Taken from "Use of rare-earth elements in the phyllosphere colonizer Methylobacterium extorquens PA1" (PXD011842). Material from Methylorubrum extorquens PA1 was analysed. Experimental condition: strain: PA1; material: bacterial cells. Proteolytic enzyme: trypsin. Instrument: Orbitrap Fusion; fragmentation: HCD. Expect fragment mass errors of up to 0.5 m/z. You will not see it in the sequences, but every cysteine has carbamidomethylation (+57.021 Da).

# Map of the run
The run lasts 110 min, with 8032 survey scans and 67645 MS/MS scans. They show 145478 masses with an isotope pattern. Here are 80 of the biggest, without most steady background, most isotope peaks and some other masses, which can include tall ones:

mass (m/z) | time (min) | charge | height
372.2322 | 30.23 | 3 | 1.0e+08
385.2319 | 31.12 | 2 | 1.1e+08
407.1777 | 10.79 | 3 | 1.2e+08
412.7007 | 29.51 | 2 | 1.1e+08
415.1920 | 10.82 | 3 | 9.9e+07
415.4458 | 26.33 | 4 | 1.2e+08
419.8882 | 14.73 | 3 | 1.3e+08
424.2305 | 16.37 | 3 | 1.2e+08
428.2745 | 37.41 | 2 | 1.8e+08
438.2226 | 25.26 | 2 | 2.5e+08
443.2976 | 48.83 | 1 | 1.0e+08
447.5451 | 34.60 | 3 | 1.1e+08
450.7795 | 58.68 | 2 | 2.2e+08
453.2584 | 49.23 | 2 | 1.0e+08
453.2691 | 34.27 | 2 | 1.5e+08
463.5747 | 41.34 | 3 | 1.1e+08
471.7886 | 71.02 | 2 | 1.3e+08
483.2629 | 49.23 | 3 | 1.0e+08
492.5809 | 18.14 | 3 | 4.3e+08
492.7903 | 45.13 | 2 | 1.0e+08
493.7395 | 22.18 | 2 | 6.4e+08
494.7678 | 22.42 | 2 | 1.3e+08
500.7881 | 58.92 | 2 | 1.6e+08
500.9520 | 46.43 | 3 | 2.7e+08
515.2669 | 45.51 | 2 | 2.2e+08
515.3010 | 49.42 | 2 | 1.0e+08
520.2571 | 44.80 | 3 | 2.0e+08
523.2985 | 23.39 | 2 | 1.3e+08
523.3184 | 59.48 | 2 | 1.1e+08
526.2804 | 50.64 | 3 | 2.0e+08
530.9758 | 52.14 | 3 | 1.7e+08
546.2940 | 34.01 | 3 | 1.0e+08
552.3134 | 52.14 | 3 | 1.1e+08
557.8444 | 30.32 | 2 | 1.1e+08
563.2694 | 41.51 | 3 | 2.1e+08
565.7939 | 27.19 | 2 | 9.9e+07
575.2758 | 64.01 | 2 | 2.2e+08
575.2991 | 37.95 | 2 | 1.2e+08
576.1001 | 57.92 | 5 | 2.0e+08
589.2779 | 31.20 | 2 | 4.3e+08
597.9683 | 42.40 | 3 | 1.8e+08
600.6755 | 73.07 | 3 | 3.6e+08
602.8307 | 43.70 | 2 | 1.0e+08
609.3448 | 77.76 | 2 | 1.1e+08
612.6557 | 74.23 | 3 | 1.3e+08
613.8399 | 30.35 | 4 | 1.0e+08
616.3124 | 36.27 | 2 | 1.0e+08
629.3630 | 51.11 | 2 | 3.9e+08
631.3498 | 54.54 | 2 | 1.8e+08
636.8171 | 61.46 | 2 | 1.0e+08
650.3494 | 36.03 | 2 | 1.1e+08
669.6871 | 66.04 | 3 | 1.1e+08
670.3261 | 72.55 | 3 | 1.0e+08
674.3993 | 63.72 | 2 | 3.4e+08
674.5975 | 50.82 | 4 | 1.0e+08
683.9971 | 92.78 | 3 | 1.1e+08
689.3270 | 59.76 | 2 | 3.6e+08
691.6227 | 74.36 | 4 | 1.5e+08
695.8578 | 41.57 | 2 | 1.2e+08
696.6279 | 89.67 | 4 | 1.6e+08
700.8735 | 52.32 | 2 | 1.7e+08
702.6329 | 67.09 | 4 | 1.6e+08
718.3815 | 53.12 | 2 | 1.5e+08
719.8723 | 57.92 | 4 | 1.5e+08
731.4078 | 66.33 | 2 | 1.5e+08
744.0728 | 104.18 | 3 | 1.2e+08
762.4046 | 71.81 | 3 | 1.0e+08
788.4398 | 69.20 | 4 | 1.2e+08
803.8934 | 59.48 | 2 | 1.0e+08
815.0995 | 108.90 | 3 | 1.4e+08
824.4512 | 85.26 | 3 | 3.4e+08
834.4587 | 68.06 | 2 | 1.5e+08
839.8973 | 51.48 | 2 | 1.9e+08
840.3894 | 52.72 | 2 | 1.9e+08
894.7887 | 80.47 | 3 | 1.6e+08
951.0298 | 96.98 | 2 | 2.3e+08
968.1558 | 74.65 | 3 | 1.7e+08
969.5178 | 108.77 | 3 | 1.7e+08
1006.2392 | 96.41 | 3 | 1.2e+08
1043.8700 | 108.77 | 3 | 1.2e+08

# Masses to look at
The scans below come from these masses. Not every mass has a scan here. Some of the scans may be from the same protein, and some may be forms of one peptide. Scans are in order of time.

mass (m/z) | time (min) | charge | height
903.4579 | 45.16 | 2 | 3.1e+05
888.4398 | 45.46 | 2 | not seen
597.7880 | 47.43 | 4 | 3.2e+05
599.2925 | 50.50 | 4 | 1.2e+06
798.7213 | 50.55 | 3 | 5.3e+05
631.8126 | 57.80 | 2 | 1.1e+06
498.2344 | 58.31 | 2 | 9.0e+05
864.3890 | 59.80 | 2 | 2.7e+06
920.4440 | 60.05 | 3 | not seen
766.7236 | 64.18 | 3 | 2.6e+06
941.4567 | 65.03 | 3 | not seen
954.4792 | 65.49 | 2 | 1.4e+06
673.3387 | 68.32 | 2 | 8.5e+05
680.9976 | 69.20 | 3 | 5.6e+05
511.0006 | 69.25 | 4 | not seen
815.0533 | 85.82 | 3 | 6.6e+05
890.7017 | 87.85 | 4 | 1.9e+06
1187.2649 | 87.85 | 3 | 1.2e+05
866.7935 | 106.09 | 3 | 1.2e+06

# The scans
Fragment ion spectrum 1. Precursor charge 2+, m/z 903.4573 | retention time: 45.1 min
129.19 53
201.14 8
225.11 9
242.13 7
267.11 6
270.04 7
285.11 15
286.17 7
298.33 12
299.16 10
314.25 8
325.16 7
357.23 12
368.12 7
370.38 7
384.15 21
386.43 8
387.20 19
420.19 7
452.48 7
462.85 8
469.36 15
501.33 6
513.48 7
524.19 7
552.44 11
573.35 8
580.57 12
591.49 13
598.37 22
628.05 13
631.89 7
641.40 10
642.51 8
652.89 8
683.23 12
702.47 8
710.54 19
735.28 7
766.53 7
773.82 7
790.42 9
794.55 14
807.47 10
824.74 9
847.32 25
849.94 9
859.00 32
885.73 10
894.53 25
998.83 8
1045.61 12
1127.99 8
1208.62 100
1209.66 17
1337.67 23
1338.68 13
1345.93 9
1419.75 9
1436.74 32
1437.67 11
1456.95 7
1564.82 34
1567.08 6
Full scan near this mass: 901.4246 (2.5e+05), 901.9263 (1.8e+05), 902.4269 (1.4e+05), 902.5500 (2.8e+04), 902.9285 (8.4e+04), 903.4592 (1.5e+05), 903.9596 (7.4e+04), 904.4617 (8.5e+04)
Peptide call: LKGAVEPYFREEPAEA
Probability correct: 0.99
Close rivals: n/a
From: DUF3297 family protein (BK022_07320, A0A1S1P7L2, Methylorubrum extorquens)
Matched peaks: y2-H2O at 201.14, b2-NH3 at 225.11, b2 at 242.13, b4 at 370.38, y4 at 387.20, b5-NH3 at 452.48, b5 at 469.36, b6 at 598.37, y14-H2O 2+ at 773.82, b14 2+ at 794.55, b15 2+ at 859.00, precursor-H2O 2+ at 894.53, y10 at 1208.62, y10 13C at 1209.66, y11 at 1337.67, y11 13C at 1338.68, b12 at 1419.75, y12 at 1436.74, y12 13C at 1437.67, y14 at 1564.82

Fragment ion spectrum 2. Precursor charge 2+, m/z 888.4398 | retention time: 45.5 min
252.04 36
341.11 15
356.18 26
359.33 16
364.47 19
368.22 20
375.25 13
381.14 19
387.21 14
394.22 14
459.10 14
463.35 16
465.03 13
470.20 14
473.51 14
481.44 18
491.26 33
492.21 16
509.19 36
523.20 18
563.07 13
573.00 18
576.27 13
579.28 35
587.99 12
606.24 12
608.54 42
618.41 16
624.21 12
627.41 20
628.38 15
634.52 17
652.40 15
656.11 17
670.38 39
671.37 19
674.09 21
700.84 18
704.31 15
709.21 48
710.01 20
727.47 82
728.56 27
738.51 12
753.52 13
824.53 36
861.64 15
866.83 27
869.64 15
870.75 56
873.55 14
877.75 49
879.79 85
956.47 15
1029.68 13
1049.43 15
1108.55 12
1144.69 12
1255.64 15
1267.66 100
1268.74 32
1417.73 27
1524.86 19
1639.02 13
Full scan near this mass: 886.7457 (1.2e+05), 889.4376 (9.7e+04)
Peptide call: HNGTVPDVNDPVNLER
Probability correct: 0.90
Close rivals: n/a
From: Zinc-ribbon domain-containing protein (TK0001_3289, A0A2N9ARC5, Methylorubrum extorquens)
Matched peaks: b2 at 252.04, b5-H2O at 491.26, b5 at 509.19, b6 at 606.24, y11 2+ at 634.52, b7-NH3 at 704.31, y6 at 727.47, y6 13C at 728.56, precursor-H2O 2+ at 879.79, y8 at 956.47, b10 at 1049.43, y11 at 1267.66, y11 13C at 1268.74, y14 at 1524.86, y15 at 1639.02

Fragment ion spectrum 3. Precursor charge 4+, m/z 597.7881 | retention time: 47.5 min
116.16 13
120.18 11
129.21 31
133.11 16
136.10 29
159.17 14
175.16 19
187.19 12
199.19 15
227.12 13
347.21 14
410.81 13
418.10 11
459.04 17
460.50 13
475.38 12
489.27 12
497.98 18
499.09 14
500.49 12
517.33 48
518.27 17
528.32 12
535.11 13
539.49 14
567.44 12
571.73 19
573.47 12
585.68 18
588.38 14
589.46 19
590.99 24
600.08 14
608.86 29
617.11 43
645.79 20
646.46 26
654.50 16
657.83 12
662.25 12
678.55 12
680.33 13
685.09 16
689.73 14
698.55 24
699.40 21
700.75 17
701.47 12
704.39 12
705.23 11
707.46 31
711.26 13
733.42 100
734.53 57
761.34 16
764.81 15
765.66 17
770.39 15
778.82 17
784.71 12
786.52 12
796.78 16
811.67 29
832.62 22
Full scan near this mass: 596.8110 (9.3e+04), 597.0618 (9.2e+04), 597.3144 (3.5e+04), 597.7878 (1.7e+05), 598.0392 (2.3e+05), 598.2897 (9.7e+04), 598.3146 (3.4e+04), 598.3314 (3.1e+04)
Peptide call: FKGAEKTNVEEYCVSEGWVR
Probability correct: 0.99
Close rivals: n/a
From: DUF3297 family protein (BK022_07320, A0A1S1P7L2, Methylorubrum extorquens)
Matched peaks: Y immonium at 136.10, W immonium at 159.17, y1 at 175.16, y4 at 517.33, y4 13C at 518.27, b11 2+ at 617.11, y5 at 646.46, y11 2+ at 707.46, y6 at 733.42, y6 13C at 734.53, b13 2+ at 778.82, y7 at 832.62

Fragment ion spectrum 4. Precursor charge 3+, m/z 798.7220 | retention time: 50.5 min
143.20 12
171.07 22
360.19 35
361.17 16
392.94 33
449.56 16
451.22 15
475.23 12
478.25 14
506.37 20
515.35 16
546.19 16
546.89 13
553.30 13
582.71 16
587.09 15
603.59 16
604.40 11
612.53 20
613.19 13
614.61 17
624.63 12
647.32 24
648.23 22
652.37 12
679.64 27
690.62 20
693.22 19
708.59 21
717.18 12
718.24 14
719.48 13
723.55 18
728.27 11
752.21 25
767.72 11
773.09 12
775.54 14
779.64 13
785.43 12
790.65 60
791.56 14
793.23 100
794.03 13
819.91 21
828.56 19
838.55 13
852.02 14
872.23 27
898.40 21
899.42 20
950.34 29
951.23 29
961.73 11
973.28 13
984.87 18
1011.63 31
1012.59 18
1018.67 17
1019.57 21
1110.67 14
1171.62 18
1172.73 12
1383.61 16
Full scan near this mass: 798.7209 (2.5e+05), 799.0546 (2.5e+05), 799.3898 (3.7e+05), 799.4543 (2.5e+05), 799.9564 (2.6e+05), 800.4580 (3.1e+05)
Peptide call: AAESHGVSVMSDLVINHTADNAR
Probability correct: 0.99
Close rivals: n/a
From: Alpha-1,4-glucan:maltose-1-phosphate maltosyltransferase (glgE, B7KQL4, Methylorubrum extorquens)
Matched peaks: b2 at 143.20, y3 at 360.19, y7 2+ at 392.94, y4 at 475.23, b5-H2O at 478.25, y9 2+ at 506.37, y5 at 546.19, b6 at 553.30, y11 2+ at 612.53, y6 at 647.32, b7 at 652.37, y20 3+ at 708.59, y15 2+ at 828.56, b9 at 838.55, y16 2+ at 872.23, y8 at 898.40, y9 at 1011.63, y9 13C at 1012.59, y19 2+ at 1018.67, y10 or b22 2+ at 1110.67, b12 at 1171.62, b12 13C at 1172.73, b14 at 1383.61

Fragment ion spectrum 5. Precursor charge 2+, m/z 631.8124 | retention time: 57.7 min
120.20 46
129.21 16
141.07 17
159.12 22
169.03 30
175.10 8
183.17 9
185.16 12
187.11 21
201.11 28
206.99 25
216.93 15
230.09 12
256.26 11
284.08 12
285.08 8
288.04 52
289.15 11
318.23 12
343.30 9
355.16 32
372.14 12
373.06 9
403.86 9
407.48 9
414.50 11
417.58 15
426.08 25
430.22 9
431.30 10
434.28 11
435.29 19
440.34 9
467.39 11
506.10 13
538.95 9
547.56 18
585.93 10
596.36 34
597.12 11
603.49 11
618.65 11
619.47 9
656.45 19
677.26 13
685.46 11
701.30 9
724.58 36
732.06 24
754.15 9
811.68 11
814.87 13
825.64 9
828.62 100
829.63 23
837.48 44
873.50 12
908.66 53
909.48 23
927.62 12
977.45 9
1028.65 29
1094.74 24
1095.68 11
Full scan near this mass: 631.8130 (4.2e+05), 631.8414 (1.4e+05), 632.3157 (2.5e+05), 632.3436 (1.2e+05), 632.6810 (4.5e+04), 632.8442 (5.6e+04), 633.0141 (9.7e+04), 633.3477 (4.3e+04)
Peptide call: APWALEQYER
Probability correct: 0.99
Close rivals: n/a
From: Alpha-1,4-glucan:maltose-1-phosphate maltosyltransferase (glgE, B7KQL4, Methylorubrum extorquens)
Matched peaks: a2 at 141.07, W immonium at 159.12, b2 at 169.03, y1 at 175.10, b3 at 355.16, b4 at 426.08, y3 at 467.39, y9 2+ at 596.36, y5 at 724.58, y6 at 837.48, y7 at 908.66, y7 13C at 909.48, y8 at 1094.74, y8 13C at 1095.68

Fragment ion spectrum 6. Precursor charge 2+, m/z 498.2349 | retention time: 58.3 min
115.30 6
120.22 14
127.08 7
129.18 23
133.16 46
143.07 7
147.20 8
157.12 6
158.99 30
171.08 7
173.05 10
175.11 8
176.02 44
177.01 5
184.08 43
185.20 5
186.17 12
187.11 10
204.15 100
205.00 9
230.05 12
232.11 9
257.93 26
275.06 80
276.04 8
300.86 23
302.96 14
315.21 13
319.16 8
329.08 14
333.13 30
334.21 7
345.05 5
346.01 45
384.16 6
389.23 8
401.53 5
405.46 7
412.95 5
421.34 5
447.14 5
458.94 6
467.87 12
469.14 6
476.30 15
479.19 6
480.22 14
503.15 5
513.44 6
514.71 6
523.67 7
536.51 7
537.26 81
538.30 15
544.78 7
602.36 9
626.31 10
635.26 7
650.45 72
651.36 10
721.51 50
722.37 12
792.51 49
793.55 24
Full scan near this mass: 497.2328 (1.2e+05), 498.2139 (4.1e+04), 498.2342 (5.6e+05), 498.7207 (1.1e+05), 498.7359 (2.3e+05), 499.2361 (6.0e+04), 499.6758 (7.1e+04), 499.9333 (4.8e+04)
Peptide call: unassigned

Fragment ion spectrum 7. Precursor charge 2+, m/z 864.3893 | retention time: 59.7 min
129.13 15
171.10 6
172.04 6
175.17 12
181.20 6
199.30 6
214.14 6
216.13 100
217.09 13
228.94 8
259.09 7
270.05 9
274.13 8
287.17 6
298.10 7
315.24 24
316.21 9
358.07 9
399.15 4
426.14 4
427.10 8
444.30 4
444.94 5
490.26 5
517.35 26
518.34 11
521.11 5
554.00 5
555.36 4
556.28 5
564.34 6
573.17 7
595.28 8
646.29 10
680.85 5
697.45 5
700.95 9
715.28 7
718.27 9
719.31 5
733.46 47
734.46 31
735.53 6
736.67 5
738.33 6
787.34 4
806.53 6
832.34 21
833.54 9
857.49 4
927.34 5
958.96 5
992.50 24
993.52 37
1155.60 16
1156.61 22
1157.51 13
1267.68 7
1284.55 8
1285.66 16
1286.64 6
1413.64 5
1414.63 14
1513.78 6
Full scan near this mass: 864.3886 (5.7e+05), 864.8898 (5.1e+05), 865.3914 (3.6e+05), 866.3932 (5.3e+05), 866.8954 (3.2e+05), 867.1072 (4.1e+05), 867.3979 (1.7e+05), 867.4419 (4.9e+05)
Relative to scan 3, this peptide measures about 660.36 Da lighter. The peaks in common include that scan's y1, y4, y5, y6 and y7.
Peptide call: TNVEEYCVSEGWVR
Probability correct: 0.99
Close rivals: n/a
From: DUF3297 family protein (BK022_07320, A0A1S1P7L2, Methylorubrum extorquens)
Matched peaks: y1 at 175.17, b2 at 216.13, y2 at 274.13, a3 at 287.17, b3-NH3 at 298.10, b3 at 315.24, b4-H2O at 426.14, b4-NH3 at 427.10, b4 at 444.30, y4 at 517.35, y4 13C at 518.34, b5-H2O at 555.36, b5-NH3 at 556.28, b5 at 573.17, y5 at 646.29, b6-H2O at 718.27, y6 at 733.46, y7 at 832.34, y8 at 992.50, y9 at 1155.60, y10-NH3 at 1267.68, y10 at 1284.55, y11 at 1413.64

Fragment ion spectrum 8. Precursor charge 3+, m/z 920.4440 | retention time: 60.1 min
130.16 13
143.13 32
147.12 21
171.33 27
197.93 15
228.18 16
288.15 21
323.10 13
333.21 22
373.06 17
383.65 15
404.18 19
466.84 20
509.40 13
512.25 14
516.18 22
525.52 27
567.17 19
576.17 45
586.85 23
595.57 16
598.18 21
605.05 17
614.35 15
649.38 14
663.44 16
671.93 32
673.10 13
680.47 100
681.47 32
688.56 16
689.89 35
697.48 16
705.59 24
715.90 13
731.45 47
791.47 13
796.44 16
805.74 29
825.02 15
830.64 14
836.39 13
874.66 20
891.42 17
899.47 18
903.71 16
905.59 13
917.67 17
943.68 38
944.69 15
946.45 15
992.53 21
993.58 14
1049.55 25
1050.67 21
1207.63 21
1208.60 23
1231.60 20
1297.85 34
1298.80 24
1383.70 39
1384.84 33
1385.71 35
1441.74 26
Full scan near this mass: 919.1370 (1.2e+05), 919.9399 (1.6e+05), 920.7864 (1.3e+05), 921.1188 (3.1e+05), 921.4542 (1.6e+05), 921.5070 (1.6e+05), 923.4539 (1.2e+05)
Peptide call: unassigned

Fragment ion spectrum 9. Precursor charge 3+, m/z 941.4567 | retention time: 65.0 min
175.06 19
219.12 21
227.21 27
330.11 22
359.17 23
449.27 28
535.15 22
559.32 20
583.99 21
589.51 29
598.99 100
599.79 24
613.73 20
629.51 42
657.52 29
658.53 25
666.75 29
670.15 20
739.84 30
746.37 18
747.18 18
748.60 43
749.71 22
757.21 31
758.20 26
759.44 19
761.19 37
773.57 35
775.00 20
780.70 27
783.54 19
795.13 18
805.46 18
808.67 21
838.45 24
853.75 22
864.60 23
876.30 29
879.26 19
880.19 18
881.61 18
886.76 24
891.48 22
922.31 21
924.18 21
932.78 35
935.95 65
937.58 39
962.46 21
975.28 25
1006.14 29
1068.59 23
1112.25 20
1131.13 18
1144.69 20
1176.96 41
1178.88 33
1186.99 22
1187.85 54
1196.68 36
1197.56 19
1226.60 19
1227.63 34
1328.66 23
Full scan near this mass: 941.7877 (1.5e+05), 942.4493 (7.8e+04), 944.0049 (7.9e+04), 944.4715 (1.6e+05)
Peptide call: MSETPPDRLSVNPNSPYYDEAVLAR with an M+1 precursor
Probability correct: 0.50
Close rivals: none of these - 0.50
From: DUF3297 family protein (BK022_07320, A0A1S1P7L2, Methylorubrum extorquens), if the peptide is right
Matched peaks: y1 at 175.06, b2 at 219.12, b3-H2O or y6 2+ at 330.11, y3 at 359.17, b4 at 449.27, y10 2+ at 598.99, b14-H2O 2+ at 761.19, y7 at 773.57, y10 at 1196.68, y10 13C at 1197.56

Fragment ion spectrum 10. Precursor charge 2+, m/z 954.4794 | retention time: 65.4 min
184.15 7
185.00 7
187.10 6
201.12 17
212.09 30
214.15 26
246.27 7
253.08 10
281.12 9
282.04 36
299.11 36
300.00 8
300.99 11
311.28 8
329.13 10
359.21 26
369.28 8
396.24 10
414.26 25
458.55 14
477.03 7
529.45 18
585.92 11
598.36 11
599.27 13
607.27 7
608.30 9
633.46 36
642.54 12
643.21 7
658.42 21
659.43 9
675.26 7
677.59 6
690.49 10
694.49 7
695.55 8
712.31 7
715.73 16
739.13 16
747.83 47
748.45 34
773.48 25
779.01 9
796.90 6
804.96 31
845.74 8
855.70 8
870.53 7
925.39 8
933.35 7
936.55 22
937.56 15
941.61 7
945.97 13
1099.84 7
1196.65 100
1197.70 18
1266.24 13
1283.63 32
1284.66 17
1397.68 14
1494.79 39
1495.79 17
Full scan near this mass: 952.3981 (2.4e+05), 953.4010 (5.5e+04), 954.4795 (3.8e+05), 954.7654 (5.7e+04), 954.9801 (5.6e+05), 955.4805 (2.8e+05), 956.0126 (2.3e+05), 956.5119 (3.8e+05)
Peptide call: LSVNPNSPYYDEAVLAR
Probability correct: 0.99
Close rivals: n/a
From: DUF3297 family protein (BK022_07320, A0A1S1P7L2, Methylorubrum extorquens)
Matched peaks: b2-NH3 at 184.15, b2 at 201.12, y2 at 246.27, y3 at 359.21, b4-H2O at 396.24, b4 at 414.26, y5 at 529.45, b6-H2O at 607.27, b6-NH3 at 608.30, y11-H2O 2+ at 633.46, y11 2+ at 642.54, y6 at 658.42, y6 13C at 659.43, y12-H2O 2+ at 690.49, b7-H2O at 694.49, b7 at 712.31, y13-H2O 2+ at 739.13, y13 2+ at 747.83, y7 at 773.48, y14 2+ at 804.96, y8 at 936.55, y8 13C at 937.56, y10 at 1196.65, y10 13C at 1197.70, y11 at 1283.63, y11 13C at 1284.66, y12 at 1397.68, y13 at 1494.79, y13 13C at 1495.79

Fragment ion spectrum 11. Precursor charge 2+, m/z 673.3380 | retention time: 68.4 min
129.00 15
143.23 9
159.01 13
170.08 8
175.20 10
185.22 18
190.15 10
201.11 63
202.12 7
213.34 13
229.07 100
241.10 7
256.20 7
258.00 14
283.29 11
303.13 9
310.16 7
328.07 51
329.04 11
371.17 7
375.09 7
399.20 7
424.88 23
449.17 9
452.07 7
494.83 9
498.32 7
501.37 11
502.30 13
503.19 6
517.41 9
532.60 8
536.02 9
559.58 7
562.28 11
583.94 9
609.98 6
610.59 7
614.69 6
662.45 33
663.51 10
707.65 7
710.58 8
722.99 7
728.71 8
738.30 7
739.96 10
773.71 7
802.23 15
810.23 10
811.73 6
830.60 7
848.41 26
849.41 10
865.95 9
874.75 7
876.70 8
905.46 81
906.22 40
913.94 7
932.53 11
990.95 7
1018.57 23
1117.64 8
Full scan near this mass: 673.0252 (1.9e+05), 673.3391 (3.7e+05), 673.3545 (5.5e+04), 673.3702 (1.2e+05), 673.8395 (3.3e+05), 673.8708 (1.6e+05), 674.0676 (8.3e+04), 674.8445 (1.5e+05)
Peptide call: DIVLGWCAQGAR
Probability correct: 0.99
Close rivals: n/a
From: Alpha-1,4-glucan:maltose-1-phosphate maltosyltransferase (glgE, B7KQL4, Methylorubrum extorquens)
Matched peaks: W immonium at 159.01, y1 at 175.20, a2 at 201.11, b2 at 229.07, y3 at 303.13, b3-H2O at 310.16, b3 at 328.07, y7 2+ at 424.88, b5 at 498.32, y5 at 502.30, y10 2+ at 559.58, y6 at 662.45, y6 13C at 663.51, y7 at 848.41, y7 13C at 849.41, y8 at 905.46, y9 at 1018.57, y10 at 1117.64

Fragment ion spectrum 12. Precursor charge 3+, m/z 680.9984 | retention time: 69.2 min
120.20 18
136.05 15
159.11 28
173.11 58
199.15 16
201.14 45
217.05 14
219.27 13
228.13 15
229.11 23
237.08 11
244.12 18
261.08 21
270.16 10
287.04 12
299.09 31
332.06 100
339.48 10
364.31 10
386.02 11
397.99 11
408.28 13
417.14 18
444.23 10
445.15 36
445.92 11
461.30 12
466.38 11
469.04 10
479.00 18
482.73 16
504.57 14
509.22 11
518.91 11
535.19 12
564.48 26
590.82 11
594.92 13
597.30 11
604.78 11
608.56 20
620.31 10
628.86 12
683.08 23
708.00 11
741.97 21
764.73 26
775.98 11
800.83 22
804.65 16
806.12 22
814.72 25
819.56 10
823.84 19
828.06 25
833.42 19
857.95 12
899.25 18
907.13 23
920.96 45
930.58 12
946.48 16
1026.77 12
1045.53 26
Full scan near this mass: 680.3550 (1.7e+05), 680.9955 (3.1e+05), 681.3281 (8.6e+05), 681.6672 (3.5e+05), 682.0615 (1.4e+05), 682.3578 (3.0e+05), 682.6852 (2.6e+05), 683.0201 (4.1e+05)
Peptide call: TVWGDLIELDYHSEHAR
Probability correct: 0.90
Close rivals: n/a
From: Alpha-1,4-glucan:maltose-1-phosphate maltosyltransferase (glgE, B7KQL4, Methylorubrum extorquens)
Matched peaks: Y immonium at 136.05, W immonium at 159.11, a2 at 173.11, b2 at 201.14, y2-H2O at 228.13, y2-NH3 at 229.11, b4 at 444.23, y9 2+ at 564.48, y10 2+ at 628.86, y12 2+ at 741.97, y14 2+ at 828.06, y7 at 899.25, y15 2+ at 920.96

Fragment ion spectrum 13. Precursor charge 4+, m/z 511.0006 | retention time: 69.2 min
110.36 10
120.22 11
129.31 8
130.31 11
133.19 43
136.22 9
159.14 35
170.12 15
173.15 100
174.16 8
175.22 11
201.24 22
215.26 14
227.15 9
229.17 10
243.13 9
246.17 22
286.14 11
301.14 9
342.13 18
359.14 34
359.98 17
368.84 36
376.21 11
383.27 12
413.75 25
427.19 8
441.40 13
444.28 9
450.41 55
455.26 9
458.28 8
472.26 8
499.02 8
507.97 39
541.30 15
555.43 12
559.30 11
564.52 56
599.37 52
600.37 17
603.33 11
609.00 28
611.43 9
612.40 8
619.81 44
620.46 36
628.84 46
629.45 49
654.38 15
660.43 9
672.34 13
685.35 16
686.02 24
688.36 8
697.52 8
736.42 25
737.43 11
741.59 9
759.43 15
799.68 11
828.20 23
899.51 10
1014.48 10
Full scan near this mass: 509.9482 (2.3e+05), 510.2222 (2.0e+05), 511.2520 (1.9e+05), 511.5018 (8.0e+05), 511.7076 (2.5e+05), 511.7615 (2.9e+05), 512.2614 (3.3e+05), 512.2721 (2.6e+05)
Same neutral mass as scan 12, in a different charge state and at about the same time. Recurring here: that scan's b2, b4, y7, y9 2+, y10 2+ and y14 2+.
Peptide call: TVWGDLIELDYHSEHAR
Probability correct: 0.99
Close rivals: n/a
From: Alpha-1,4-glucan:maltose-1-phosphate maltosyltransferase (glgE, B7KQL4, Methylorubrum extorquens)
Matched peaks: Y immonium at 136.22, W immonium at 159.14, a2 at 173.15, y1 at 175.22, b2 at 201.24, y2-NH3 at 229.17, y2 at 246.17, a3 at 359.14, y6 2+ at 368.84, y3 at 383.27, b4 at 444.28, y7 2+ at 450.41, y8-H2O 2+ at 499.02, y8 2+ at 507.97, b5-H2O at 541.30, b5 at 559.30, y9 2+ at 564.52, y5 at 599.37, y5 13C at 600.37, y10 2+ at 628.84, b6-H2O at 654.38, b6 at 672.34, y11 2+ at 685.35, y6 at 736.42, y6 13C at 737.43, y13 2+ at 799.68, y14 2+ at 828.20, y7 at 899.51, y8 at 1014.48

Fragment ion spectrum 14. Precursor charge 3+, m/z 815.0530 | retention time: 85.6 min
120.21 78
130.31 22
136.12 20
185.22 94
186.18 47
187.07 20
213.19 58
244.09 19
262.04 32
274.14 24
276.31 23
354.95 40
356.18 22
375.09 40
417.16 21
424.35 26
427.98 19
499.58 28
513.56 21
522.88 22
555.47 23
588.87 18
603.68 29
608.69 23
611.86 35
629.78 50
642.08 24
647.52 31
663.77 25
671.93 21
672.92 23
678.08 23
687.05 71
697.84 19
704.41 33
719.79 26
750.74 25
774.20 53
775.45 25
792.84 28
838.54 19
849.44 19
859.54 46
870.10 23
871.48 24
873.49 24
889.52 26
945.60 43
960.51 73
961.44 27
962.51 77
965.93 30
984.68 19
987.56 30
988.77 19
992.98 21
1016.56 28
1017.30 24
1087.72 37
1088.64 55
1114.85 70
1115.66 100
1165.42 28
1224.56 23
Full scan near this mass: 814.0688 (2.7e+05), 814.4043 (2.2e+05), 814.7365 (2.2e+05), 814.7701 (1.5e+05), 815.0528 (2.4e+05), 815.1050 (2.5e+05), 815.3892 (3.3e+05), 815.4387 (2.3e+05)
Peptide call: AEDPEHGLIFNFLADSPDSSGPK
Probability correct: 0.90
Close rivals: n/a
From: Zinc-ribbon domain-containing protein (TK0001_3289, A0A2N9ARC5, Methylorubrum extorquens)
Matched peaks: F immonium at 120.21, y2 at 244.09, b10 2+ at 555.47, y7 at 687.05, y8 at 774.20, b8 at 849.44, b16-H2O 2+ at 870.10, y9 at 889.52, y10 at 960.51, y10 13C at 961.44, b9 at 962.51

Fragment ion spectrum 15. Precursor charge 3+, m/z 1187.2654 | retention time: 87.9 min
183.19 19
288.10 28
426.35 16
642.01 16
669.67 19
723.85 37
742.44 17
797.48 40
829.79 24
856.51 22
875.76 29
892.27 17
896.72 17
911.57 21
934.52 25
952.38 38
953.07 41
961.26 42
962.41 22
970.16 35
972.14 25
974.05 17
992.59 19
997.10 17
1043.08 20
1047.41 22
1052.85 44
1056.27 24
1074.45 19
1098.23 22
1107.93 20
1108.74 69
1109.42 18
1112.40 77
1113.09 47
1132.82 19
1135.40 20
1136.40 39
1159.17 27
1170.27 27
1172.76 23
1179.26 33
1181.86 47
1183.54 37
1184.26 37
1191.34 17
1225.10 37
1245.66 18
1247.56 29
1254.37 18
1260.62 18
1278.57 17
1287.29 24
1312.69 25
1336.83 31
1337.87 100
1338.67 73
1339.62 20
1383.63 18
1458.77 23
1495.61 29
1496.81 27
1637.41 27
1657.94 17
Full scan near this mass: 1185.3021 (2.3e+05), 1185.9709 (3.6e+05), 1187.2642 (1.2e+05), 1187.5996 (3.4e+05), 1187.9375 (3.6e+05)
Peptide call: TGGQLGPFDDRTPDAEPIAFHPGASIDLLPGELR
Probability correct: 0.90
Close rivals: n/a
From: Alpha-1,4-glucan:maltose-1-phosphate maltosyltransferase (glgE, B7KQL4, Methylorubrum extorquens)
Matched peaks: y2 at 288.10, y13 2+ at 669.67, y7 at 797.48, b16 2+ at 829.79, y25 3+ at 896.72, b18 2+ at 934.52, y18 2+ at 952.38, b19 2+ at 970.16, y21 2+ at 1109.42, y10 or b21 2+ at 1112.40, y11 at 1183.54, b12 at 1245.66, y13 at 1337.87, b29 2+ at 1495.61, b16 at 1657.94

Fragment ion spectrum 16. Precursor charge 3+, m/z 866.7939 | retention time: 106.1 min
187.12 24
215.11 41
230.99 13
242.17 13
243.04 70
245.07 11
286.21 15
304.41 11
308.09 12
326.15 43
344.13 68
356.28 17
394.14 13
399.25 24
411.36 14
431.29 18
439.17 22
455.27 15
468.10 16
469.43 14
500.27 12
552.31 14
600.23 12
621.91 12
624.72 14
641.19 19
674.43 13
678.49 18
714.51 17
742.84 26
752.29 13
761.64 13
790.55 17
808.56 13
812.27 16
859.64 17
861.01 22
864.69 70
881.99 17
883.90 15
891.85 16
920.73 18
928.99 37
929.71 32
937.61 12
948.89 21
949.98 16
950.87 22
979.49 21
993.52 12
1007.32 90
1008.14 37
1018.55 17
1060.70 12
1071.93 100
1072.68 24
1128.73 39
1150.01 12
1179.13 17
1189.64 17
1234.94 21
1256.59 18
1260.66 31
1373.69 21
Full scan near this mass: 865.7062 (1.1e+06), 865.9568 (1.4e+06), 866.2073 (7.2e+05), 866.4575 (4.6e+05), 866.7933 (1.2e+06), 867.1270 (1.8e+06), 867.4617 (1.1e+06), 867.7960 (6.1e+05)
Peptide call: LETIEGVELIQIAEDLASGADKQR
Probability correct: 0.99
Close rivals: n/a
From: Alpha-1,4-glucan:maltose-1-phosphate maltosyltransferase (glgE, B7KQL4, Methylorubrum extorquens)
Matched peaks: a2 at 215.11, b2 at 243.04, b3-H2O at 326.15, b3 at 344.13, y3 at 431.29, b4-H2O at 439.17, y12-H2O 2+ at 621.91, y6 at 674.43, y13-H2O 2+ at 678.49, precursor-H2O 3+ at 861.01, y16 2+ at 864.69, b16 2+ at 883.90, y17 2+ at 928.99, y19 2+ at 1007.32, y20 2+ at 1071.93, y11 at 1189.64, y12 at 1260.66, y13 at 1373.69

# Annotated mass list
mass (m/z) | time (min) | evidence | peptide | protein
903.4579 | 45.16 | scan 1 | LKGAVEPYFREEPAEA | DUF3297 family protein (A0A1S1P7L2)
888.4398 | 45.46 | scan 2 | HNGTVPDVNDPVNLER | Zinc-ribbon domain-containing protein (A0A2N9ARC5)
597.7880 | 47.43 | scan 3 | FKGAEKTNVEEYCVSEGWVR | DUF3297 family protein (A0A1S1P7L2)
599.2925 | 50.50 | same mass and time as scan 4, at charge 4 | AAESHGVSVMSDLVINHTADNAR | glgE
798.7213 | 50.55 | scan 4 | AAESHGVSVMSDLVINHTADNAR | glgE
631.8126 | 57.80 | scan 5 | APWALEQYER | glgE
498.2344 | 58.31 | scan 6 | unknown | -
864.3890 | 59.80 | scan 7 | TNVEEYCVSEGWVR | DUF3297 family protein (A0A1S1P7L2)
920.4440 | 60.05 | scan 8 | unknown | -
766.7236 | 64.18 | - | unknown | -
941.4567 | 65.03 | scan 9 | MSETPPDRLSVNPNSPYYDEAVLAR with an M+1 precursor (uncertain) | DUF3297 family protein (A0A1S1P7L2), if the peptide is right
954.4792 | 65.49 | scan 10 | LSVNPNSPYYDEAVLAR | DUF3297 family protein (A0A1S1P7L2)
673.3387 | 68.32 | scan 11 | DIVLGWCAQGAR | glgE
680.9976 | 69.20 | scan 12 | TVWGDLIELDYHSEHAR | glgE
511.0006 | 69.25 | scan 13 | TVWGDLIELDYHSEHAR | glgE
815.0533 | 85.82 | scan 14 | AEDPEHGLIFNFLADSPDSSGPK | Zinc-ribbon domain-containing protein (A0A2N9ARC5)
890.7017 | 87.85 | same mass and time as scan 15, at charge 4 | TGGQLGPFDDRTPDAEPIAFHPGASIDLLPGELR | glgE
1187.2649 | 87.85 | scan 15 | TGGQLGPFDDRTPDAEPIAFHPGASIDLLPGELR | glgE
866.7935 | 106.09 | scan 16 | LETIEGVELIQIAEDLASGADKQR | glgE

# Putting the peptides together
- Scans 1, 3, 7 and 10: 4 peptides of DUF3297 family protein (BK022_07320, A0A1S1P7L2, Methylorubrum extorquens). These scans cover residues 9-25, 31-50 and 68-83 of its 83 residues. Scan 9 may belong here too.
- Scans 2 and 14: 2 peptides of Zinc-ribbon domain-containing protein (TK0001_3289, A0A2N9ARC5, Methylorubrum extorquens). These scans cover residues 91-106 and 132-154 of its 358 residues.
- Scans 4, 5, 11, 12, 13, 15 and 16: 6 peptides of Alpha-1,4-glucan:maltose-1-phosphate maltosyltransferase (glgE, B7KQL4, Methylorubrum extorquens). These scans cover residues 108-130, 162-178, 263-272, 425-458, 589-612 and 838-849 of its 1124 residues.